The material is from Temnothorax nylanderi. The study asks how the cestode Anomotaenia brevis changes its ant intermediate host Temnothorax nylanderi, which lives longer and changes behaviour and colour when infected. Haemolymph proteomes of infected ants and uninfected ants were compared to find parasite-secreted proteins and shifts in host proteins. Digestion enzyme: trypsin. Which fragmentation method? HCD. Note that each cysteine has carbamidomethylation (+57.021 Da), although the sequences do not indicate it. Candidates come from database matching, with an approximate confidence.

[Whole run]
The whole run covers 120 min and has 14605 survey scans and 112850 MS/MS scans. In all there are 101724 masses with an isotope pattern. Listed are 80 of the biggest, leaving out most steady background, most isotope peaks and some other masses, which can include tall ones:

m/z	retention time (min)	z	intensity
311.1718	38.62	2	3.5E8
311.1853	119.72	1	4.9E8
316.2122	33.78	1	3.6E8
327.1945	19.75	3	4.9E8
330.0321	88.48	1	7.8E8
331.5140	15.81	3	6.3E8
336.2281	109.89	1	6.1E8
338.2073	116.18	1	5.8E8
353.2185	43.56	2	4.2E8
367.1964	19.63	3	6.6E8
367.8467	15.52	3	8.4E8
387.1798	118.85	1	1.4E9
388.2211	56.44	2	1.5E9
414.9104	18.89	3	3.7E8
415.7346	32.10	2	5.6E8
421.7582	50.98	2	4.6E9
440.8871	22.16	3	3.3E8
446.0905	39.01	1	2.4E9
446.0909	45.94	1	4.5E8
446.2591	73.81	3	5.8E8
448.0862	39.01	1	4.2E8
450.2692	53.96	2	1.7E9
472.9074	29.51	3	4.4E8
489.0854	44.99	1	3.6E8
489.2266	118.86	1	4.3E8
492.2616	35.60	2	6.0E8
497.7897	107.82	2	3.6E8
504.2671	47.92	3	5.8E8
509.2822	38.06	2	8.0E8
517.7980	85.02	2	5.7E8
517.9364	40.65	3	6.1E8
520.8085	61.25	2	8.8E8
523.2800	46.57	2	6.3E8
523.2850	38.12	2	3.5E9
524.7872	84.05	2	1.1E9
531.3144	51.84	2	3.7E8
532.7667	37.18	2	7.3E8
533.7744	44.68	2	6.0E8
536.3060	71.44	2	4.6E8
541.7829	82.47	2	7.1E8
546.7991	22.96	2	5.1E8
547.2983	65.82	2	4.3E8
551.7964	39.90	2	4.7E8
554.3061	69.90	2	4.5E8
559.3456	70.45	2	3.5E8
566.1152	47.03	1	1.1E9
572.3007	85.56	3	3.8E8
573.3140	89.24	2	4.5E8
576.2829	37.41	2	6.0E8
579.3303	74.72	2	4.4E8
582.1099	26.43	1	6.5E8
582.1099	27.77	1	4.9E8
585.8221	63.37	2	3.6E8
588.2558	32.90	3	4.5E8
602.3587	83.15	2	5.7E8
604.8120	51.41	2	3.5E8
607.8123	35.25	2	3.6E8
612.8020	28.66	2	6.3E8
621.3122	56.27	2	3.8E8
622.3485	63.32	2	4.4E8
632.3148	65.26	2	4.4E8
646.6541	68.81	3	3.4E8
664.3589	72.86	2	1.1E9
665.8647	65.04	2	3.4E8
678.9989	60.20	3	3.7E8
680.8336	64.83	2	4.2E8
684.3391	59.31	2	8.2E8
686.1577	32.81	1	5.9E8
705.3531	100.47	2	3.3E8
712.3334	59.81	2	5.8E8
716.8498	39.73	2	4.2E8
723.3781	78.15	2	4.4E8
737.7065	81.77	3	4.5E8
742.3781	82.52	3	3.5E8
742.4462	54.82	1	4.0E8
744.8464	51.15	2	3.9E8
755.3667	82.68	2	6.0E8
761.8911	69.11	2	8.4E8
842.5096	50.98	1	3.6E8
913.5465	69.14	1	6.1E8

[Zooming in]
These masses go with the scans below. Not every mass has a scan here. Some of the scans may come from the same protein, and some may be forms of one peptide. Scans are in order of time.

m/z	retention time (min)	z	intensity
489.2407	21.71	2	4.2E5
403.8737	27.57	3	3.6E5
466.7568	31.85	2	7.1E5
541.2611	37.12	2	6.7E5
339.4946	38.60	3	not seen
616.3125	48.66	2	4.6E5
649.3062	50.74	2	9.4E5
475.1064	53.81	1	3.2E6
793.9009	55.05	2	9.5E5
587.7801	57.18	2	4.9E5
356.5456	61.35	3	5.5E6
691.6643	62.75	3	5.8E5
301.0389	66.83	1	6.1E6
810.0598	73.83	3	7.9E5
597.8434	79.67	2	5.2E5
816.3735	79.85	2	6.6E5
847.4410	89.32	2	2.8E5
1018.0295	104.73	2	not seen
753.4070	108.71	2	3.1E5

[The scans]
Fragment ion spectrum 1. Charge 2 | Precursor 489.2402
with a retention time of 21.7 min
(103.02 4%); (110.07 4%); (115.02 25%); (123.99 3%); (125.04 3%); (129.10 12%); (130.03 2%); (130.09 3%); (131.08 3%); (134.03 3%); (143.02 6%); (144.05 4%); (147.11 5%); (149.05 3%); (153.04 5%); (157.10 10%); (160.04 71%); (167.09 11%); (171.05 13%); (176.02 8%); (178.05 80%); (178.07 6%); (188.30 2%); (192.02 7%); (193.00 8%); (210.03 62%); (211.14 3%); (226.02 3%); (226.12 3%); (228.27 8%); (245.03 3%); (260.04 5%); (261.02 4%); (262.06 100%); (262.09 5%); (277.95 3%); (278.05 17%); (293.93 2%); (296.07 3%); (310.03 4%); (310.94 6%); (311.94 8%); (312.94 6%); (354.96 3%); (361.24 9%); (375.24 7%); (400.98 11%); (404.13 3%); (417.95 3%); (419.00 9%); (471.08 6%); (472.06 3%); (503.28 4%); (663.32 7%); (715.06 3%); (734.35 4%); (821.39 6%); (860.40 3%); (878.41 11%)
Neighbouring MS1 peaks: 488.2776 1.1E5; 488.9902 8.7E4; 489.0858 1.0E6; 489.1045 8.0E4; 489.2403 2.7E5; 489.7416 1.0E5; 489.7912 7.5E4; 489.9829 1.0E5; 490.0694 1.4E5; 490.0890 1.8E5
Top hit: VGSACENIK 0.90
Protein: Uncharacterized protein LOC112456064 isoform X1 (LOC112456064, A0A6J1PW47, Temnothorax curvispinosus)
Fragment assignments:
129.10	a2
130.09	y1-NH3
147.11	y1
157.10	b2
226.12	b3-H2O
503.28	y4
663.32	y5
734.35	y6
821.39	y7
860.40	y8-H2O
878.41	y8

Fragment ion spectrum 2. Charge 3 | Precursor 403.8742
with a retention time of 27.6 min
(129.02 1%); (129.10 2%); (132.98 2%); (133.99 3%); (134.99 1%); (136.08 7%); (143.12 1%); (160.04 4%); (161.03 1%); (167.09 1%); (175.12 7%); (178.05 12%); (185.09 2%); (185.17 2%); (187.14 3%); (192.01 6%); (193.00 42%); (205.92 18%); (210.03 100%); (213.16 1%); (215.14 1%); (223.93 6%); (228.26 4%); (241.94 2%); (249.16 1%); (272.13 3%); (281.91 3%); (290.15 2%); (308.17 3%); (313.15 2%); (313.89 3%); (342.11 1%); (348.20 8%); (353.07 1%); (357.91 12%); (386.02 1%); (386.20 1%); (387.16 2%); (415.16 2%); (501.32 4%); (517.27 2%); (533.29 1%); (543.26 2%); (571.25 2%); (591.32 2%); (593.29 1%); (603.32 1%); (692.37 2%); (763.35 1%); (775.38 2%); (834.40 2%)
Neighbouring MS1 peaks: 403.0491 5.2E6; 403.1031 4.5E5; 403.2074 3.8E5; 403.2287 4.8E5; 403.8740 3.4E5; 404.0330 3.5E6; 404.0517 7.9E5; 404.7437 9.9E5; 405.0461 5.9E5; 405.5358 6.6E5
Top hit: YLVACDANRK 0.90
Protein: Actin-interacting protein 1 (LOC112465146, A0A6J1R129, Temnothorax curvispinosus)
Fragment assignments:
129.10	y1-H2O
136.08	imm Y
249.16	a2
603.32	y5
763.35	y6
834.40	y7

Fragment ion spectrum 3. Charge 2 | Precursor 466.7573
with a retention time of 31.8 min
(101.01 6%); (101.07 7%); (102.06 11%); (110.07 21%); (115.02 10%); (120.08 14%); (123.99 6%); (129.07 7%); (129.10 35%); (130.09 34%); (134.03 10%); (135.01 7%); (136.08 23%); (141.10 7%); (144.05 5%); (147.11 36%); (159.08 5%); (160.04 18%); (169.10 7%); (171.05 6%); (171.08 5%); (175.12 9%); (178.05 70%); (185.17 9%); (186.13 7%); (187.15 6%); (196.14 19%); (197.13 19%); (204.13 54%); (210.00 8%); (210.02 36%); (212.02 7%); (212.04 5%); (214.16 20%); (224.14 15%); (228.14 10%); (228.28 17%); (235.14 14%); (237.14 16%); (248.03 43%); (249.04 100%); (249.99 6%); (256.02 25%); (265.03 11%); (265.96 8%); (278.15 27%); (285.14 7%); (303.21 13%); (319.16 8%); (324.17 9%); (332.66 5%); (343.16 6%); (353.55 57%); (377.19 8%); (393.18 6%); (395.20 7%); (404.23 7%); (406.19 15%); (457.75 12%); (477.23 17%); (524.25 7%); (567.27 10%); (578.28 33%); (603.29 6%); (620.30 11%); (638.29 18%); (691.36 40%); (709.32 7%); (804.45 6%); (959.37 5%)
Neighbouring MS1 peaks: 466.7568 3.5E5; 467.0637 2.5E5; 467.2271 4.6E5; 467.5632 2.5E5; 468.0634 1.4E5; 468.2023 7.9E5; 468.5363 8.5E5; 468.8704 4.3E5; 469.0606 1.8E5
Top hit: QLLTASGDK 0.98
Protein: Actin-interacting protein 1 (LOC112465146, A0A6J1R129, Temnothorax curvispinosus)
Fragment assignments:
101.07	a1
129.10	y1-H2O
130.09	y1-NH3
147.11	y1
214.16	a2
224.14	b2-H2O
319.16	y3
406.19	y4
457.75	p-H2O^2+
477.23	y5
578.28	y6
691.36	y7
804.45	y8

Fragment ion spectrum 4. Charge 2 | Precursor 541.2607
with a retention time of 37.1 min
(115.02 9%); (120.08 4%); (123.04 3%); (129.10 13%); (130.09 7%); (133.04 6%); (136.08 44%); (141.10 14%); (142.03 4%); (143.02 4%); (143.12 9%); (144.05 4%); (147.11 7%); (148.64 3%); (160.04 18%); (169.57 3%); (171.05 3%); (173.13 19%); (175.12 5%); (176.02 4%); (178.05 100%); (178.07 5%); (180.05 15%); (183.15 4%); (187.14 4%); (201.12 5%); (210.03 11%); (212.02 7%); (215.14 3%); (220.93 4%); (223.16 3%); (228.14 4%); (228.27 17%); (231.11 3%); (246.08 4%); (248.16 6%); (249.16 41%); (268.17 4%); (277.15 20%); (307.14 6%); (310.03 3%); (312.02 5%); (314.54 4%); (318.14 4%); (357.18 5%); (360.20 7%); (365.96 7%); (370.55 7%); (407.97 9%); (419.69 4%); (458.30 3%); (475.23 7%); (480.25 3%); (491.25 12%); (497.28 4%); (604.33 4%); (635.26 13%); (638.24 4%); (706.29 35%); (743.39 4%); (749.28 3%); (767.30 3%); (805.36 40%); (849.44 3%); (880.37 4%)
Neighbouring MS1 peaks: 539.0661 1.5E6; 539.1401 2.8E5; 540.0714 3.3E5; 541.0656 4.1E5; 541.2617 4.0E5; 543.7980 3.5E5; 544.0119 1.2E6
Against scan 2, the neutral mass is about 128.09 Da lighter. Shifted by that mass: that scan's y5 to 475.23 (y4 here), y6 to 635.26 (y5 here), y7 to 706.29 (y6 here).
Top hit: YLVACDANR 0.99
Protein: Actin-interacting protein 1 (LOC112465146, A0A6J1R129, Temnothorax curvispinosus)
Fragment assignments:
133.04	imm C(cam)
136.08	imm Y
175.12	y1
249.16	a2
277.15	b2
318.14	y5^2+
360.20	y3
475.23	y4
635.26	y5
706.29	y6
805.36	y7

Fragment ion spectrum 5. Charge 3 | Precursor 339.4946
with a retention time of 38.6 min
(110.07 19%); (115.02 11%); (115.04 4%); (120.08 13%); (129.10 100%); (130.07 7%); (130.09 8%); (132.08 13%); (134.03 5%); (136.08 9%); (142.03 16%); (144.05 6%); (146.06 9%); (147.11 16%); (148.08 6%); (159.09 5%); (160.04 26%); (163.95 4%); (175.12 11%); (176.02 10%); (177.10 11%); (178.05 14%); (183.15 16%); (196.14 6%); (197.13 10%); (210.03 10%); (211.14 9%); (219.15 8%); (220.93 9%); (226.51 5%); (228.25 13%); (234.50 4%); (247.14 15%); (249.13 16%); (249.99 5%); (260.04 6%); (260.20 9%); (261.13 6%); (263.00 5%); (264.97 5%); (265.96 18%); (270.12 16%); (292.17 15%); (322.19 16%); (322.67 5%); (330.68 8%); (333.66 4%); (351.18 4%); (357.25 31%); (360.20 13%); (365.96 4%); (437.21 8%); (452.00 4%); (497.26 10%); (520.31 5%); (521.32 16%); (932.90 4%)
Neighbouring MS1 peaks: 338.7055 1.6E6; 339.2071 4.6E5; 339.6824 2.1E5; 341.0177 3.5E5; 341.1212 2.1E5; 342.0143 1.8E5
Top hit: EWGFHNAR 0.90
Protein: Actin-interacting protein 1 (LOC112465146, A0A6J1R129, Temnothorax curvispinosus)
Fragment assignments:
110.07	imm H
120.08	imm F
159.09	imm W
175.12	y1
249.13	y4^2+
322.67	y5^2+
351.18	y6^2+
360.20	y3
497.26	y4

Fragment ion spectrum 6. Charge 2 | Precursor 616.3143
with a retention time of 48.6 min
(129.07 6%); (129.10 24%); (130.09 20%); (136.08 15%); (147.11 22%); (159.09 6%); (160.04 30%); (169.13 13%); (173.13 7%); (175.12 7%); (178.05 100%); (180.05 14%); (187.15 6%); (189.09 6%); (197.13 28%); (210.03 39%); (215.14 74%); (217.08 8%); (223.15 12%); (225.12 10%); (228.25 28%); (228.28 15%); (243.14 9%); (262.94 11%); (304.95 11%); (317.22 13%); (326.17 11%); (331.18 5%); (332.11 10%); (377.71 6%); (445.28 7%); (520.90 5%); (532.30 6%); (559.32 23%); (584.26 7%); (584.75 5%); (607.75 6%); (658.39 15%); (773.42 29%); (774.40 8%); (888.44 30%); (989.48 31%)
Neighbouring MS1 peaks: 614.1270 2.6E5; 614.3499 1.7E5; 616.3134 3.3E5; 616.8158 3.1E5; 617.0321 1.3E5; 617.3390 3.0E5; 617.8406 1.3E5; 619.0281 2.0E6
Top hit: ELTDDVNQGLK 0.99
Protein: Uncharacterized protein LOC112456064 isoform X1 (LOC112456064, A0A6J1PW47, Temnothorax curvispinosus)
Fragment assignments:
129.10	y1-H2O
130.09	y1-NH3
147.11	y1
215.14	a2
225.12	b2-H2O
243.14	b2
317.22	y3
326.17	b3-H2O
332.11	TDD internal
445.28	y4
559.32	y5
658.39	y6
773.42	y7
888.44	y8
989.48	y9

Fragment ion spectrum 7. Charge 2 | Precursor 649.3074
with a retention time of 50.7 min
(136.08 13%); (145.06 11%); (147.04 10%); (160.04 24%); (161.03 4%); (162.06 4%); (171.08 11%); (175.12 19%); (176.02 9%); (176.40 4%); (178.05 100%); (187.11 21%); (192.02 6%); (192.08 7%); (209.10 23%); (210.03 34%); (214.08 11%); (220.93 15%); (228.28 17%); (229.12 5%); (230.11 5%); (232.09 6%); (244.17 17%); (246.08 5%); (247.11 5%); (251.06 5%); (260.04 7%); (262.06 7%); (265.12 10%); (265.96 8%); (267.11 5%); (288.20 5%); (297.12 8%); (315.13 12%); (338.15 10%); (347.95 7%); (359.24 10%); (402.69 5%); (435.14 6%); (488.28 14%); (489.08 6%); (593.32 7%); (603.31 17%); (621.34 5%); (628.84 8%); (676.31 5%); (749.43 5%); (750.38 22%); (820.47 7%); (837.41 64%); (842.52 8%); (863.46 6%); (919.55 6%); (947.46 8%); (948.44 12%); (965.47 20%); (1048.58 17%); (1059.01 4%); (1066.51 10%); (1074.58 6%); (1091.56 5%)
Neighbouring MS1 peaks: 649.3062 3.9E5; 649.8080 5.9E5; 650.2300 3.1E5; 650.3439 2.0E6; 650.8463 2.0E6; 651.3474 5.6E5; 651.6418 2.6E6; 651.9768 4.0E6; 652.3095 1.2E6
Top hit: SGSTQSFDEALR 0.99
Protein: Uncharacterized protein LOC112456064 isoform X1 (LOC112456064, A0A6J1PW47, Temnothorax curvispinosus)
Fragment assignments:
145.06	b2
175.12	y1
214.08	b3-H2O
232.09	b3
288.20	y2
315.13	b4-H2O
359.24	y3
488.28	y4
603.31	y5
750.38	y6
837.41	y7
947.46	y8-H2O
948.44	y8-NH3
965.47	y8
1066.51	y9

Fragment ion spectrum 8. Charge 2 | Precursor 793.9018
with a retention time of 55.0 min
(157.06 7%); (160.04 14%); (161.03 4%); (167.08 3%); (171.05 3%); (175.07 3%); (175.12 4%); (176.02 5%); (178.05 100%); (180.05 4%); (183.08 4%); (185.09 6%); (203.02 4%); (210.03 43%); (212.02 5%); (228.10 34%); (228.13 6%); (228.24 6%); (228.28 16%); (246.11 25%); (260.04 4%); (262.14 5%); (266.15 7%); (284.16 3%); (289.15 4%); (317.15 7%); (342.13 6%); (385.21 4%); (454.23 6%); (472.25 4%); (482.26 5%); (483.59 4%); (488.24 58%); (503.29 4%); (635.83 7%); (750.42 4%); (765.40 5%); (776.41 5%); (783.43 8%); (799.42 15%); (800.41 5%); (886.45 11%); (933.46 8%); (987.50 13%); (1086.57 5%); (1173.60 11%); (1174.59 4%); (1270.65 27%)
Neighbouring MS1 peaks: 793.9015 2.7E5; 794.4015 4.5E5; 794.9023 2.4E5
Top hit: SSAAPSVTSPTIPEDK 0.99
Protein: Uncharacterized protein LOC112456064 isoform X1 (LOC112456064, A0A6J1PW47, Temnothorax curvispinosus)
Fragment assignments:
157.06	b2-H2O
167.08	PS-H2O internal
175.07	b2
185.09	PS internal
228.10	b3-H2O
246.11	b3
262.14	y2
266.15	PSV-H2O internal
284.16	PSV internal
289.15	a4
317.15	b4
385.21	PSVT internal
488.24	y4
635.83	y12^2+
799.42	y7
886.45	y8
987.50	y9
1086.57	y10
1173.60	y11
1270.65	y12

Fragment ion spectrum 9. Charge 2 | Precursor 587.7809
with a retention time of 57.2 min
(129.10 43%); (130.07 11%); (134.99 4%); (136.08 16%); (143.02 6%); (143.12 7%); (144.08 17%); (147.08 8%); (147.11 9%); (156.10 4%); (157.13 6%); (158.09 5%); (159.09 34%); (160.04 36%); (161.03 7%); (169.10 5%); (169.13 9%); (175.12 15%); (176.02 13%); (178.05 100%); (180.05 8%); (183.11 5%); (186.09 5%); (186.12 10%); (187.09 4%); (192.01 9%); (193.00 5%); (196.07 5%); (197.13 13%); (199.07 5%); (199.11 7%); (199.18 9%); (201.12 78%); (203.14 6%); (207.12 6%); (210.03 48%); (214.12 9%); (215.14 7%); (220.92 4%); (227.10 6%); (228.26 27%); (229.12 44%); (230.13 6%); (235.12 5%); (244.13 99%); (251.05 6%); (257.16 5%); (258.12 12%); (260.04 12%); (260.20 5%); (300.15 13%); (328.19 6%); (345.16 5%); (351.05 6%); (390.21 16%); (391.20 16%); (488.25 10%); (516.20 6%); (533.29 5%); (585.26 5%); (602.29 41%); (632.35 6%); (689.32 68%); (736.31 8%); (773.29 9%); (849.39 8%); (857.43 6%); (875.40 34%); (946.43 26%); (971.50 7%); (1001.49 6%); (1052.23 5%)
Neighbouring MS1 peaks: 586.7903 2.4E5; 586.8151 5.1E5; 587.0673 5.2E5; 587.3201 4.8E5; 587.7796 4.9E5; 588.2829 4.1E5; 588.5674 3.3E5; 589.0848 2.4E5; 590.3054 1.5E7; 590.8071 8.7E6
Top hit: DIAWSPDSQR 0.99
Protein: Actin-interacting protein 1 (LOC112465146, A0A6J1R129, Temnothorax curvispinosus)
Fragment assignments:
158.09	y1-NH3
159.09	imm W
175.12	y1
201.12	a2
229.12	b2
300.15	b3
345.16	y6^2+
390.21	y3
585.26	y5-NH3
602.29	y5
689.32	y6
875.40	y7
946.43	y8

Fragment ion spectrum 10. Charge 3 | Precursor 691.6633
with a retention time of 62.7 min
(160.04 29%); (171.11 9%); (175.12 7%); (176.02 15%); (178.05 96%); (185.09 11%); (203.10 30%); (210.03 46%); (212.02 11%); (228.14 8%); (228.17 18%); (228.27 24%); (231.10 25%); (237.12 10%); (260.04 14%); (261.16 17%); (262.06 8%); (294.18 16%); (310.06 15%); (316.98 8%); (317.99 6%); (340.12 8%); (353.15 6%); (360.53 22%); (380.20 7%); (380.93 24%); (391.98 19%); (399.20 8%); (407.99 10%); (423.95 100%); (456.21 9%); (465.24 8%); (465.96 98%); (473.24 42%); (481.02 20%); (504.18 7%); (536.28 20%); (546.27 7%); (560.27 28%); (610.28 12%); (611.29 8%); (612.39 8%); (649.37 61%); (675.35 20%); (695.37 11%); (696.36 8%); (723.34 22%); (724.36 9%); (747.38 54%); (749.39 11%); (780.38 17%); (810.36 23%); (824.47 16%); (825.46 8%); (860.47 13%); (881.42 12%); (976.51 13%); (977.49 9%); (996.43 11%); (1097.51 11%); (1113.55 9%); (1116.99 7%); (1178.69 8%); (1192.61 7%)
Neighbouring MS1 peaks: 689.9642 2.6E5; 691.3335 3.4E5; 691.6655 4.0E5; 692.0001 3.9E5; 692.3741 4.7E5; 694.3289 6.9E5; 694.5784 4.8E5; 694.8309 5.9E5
Top hit: TELEHLGPVTDASYSPDNK 0.99
Protein: Actin-interacting protein 1 (LOC112465146, A0A6J1R129, Temnothorax curvispinosus)
Fragment assignments:
203.10	a2
231.10	b2
237.12	y4^2+
261.16	y2
380.20	LEH internal
456.21	y4-NH3
473.24	y4
560.27	y5
610.28	b5
723.34	y6
780.38	b7
810.36	y7
976.51	b9
996.43	y9

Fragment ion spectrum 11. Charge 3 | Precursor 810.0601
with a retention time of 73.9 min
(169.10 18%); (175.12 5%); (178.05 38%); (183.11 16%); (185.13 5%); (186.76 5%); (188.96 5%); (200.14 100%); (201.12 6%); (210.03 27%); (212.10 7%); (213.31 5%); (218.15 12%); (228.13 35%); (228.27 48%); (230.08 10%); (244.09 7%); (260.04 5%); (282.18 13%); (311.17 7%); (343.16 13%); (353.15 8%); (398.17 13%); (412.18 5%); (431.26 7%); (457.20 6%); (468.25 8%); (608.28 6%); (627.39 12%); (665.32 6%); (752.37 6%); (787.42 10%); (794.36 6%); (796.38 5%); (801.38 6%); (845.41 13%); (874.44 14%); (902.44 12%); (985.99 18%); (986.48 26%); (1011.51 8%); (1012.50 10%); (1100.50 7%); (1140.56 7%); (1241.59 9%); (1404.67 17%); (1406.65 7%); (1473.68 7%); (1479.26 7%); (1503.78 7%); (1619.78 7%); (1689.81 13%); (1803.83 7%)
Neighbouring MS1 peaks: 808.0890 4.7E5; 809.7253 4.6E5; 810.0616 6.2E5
Top hit: NIDNPAIADVYTEHSCPVNVAK with an M+1 precursor 0.99
Protein: Actin-interacting protein 1 (LOC112465146, A0A6J1R129, Temnothorax curvispinosus)
Fragment assignments:
169.10	PA internal
185.13	AI internal
200.14	a2
201.12	y2-NH3
212.10	NP internal
218.15	y2
228.13	b2
230.08	DN internal
282.18	PAI internal
311.17	PVN internal
343.16	b3
398.17	DNPA internal
431.26	y4
457.20	b4
468.25	PAIAD internal
608.28	b6-NH3
627.39	y6
752.37	y13^2+
787.42	y7
801.38	y14-NH3^2+
845.41	y15^2+
874.44	y8
985.99	y18^2+
986.48	y18^2+ 13C
1011.51	y9
1100.50	y20^2+
1140.56	y10
1241.59	y11
1404.67	y12
1689.81	y15

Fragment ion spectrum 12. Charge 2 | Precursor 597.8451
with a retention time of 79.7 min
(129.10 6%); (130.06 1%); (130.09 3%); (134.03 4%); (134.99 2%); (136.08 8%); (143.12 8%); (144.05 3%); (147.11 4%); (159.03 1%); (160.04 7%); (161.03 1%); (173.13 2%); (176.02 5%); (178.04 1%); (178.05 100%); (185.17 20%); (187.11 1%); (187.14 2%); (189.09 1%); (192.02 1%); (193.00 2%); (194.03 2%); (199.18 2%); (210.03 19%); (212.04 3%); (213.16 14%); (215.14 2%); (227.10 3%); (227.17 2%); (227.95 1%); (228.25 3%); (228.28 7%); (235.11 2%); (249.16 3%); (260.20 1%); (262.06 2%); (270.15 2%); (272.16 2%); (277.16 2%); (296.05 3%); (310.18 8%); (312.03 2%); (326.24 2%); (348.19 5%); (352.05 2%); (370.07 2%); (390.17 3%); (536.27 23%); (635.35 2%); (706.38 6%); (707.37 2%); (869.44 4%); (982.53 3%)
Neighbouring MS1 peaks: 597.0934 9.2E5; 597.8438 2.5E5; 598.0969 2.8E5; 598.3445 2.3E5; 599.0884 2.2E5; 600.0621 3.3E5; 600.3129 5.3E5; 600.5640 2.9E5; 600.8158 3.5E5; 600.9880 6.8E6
Top hit: VILYAVPEYK 0.99
Protein: Actin-interacting protein 1 (LOC112465146, A0A6J1R129, Temnothorax curvispinosus)
Fragment assignments:
129.10	y1-H2O
130.09	y1-NH3
136.08	imm Y
147.11	y1
185.17	a2
213.16	b2
310.18	y2
326.24	b3
348.19	LYA internal
390.17	PEY internal
536.27	y4
635.35	y5
706.38	y6
869.44	y7
982.53	y8

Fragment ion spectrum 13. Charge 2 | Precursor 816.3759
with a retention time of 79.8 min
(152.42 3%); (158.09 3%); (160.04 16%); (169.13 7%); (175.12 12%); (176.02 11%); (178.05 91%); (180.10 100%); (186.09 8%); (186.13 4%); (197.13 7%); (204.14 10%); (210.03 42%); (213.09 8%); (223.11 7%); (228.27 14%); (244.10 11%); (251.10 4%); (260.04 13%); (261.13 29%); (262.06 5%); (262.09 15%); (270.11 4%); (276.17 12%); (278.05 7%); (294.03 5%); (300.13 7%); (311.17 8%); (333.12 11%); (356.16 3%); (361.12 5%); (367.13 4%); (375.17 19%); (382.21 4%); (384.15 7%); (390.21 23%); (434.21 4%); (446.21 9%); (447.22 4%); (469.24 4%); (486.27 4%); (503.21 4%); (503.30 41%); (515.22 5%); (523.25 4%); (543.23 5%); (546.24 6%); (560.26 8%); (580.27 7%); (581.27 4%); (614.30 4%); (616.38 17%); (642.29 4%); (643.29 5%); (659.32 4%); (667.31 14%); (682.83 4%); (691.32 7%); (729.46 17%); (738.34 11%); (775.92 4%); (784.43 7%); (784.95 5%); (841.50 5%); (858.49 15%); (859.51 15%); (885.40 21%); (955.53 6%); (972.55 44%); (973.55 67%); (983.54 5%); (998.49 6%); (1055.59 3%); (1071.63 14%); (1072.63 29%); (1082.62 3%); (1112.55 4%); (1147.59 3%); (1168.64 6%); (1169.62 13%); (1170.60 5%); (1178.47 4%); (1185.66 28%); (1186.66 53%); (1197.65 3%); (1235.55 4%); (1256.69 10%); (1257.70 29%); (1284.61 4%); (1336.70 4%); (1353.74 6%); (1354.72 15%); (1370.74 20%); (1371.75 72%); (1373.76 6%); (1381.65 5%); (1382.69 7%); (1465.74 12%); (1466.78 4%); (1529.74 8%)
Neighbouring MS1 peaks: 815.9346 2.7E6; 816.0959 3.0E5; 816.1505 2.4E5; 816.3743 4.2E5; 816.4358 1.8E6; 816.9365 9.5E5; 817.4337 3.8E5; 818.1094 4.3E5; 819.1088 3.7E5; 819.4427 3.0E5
Top hit: YSPDGNLFASGGFDGK 0.90
Protein: Actin-interacting protein 1 (LOC112465146, A0A6J1R129, Temnothorax curvispinosus)
Fragment assignments:
186.13	y2-H2O
204.14	y2
223.11	a2
251.10	b2
434.21	y9-H2O^2+
523.25	y5
580.27	y6
667.31	y7
691.32	y14^2+
738.34	y8
885.40	y9
998.49	y10
1112.55	y11
1284.61	y13
1381.65	y14

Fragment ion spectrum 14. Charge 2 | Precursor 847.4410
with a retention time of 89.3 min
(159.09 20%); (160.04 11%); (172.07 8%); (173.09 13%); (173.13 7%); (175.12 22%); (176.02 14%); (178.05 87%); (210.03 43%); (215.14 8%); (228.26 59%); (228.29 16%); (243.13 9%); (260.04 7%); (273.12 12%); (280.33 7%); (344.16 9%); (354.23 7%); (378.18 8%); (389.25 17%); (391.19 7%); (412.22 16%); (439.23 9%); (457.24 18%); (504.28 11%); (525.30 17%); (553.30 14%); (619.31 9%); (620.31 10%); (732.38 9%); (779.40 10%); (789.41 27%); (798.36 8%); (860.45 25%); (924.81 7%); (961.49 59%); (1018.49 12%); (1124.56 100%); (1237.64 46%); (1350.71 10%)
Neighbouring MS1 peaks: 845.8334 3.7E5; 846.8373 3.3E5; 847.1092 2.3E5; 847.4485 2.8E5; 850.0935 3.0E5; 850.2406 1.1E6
Top hit: ATGNLLYTAGIDDTLR 0.99
Protein: Actin-interacting protein 1 (LOC112465146, A0A6J1R129, Temnothorax curvispinosus)
Fragment assignments:
172.07	GN internal
173.09	b2
175.12	y1
215.14	TL internal
273.12	TGN internal
344.16	b4
389.25	y3
439.23	b5-H2O
457.24	b5
504.28	y4
553.30	b6-NH3
619.31	y5
732.38	y6
789.41	y7
860.45	y8
961.49	y9
1124.56	y10
1237.64	y11
1350.71	y12

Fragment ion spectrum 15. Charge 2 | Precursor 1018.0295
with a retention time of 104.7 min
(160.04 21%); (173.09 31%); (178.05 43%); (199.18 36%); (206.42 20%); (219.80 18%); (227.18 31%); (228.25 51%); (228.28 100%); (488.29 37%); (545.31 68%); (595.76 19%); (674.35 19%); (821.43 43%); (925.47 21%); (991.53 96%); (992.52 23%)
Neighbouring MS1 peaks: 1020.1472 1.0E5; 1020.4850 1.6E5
Top hit: LITGSEDNTIGIFEGPPFK 0.90
Protein: Actin-interacting protein 1 (LOC112465146, A0A6J1R129, Temnothorax curvispinosus)
Fragment assignments:
199.18	a2
227.18	b2
488.29	y4
545.31	y5
674.35	y6
821.43	y7
991.53	y9

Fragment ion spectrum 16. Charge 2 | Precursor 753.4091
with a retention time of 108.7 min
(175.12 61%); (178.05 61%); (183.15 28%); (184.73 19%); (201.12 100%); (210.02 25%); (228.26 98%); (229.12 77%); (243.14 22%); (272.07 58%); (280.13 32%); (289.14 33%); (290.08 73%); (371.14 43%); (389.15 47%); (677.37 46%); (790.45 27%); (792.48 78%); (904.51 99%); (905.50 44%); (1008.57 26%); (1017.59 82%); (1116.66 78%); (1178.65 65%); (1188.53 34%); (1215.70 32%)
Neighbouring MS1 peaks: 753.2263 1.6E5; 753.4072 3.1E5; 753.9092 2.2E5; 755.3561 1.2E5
Top hit: ECVVLNLFNQLR with an M+1 precursor 0.90
Protein: Chondroadherin-like (LOC112454590, A0A6J1PQ58, Temnothorax curvispinosus)
Fragment assignments:
175.12	y1
272.07	b2-H2O
290.08	b2
371.14	b3-H2O
389.15	b3
677.37	y5
790.45	y6
904.51	y7
1017.59	y8
1116.66	y9
1215.70	y10

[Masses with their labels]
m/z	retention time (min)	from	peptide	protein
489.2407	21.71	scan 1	VGSACENIK	Uncharacterized protein LOC112456064 isoform X1 (A0A6J1PW47)
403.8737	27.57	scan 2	YLVACDANRK	Actin-interacting protein 1 (A0A6J1R129)
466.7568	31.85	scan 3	QLLTASGDK	Actin-interacting protein 1 (A0A6J1R129)
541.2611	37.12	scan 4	YLVACDANR	Actin-interacting protein 1 (A0A6J1R129)
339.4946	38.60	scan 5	EWGFHNAR	Actin-interacting protein 1 (A0A6J1R129)
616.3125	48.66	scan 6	ELTDDVNQGLK	Uncharacterized protein LOC112456064 isoform X1 (A0A6J1PW47)
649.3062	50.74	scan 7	SGSTQSFDEALR	Uncharacterized protein LOC112456064 isoform X1 (A0A6J1PW47)
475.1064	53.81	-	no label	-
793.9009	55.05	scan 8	SSAAPSVTSPTIPEDK	Uncharacterized protein LOC112456064 isoform X1 (A0A6J1PW47)
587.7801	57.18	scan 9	DIAWSPDSQR	Actin-interacting protein 1 (A0A6J1R129)
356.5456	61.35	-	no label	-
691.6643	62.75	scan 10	TELEHLGPVTDASYSPDNK	Actin-interacting protein 1 (A0A6J1R129)
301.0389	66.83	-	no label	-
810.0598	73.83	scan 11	NIDNPAIADVYTEHSCPVNVAK with an M+1 precursor	Actin-interacting protein 1 (A0A6J1R129)
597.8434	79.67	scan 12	VILYAVPEYK	Actin-interacting protein 1 (A0A6J1R129)
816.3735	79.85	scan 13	YSPDGNLFASGGFDGK	Actin-interacting protein 1 (A0A6J1R129)
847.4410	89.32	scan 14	ATGNLLYTAGIDDTLR	Actin-interacting protein 1 (A0A6J1R129)
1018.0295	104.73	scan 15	LITGSEDNTIGIFEGPPFK	Actin-interacting protein 1 (A0A6J1R129)
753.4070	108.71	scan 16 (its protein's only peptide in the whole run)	ECVVLNLFNQLR with an M+1 precursor	Chondroadherin-like (A0A6J1PQ58) (rests on one peptide)

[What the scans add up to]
- Scans 1, 6, 7 and 8: 4 peptides of Uncharacterized protein LOC112456064 isoform X1 (LOC112456064, A0A6J1PW47, Temnothorax curvispinosus). These scans cover residues 224-234, 307-315, 323-334 and 342-357 of its 360 residues.
- Scans 2, 3, 4, 5, 9, 10, 11, 12, 13, 14 and 15: 11 peptides of Actin-interacting protein 1 (LOC112465146, A0A6J1R129, Temnothorax curvispinosus). These scans cover residues 44-65, 107-116, 162-180, 197-212, 247-255, 370-385, 478-516 and 523-530 of its 603 residues.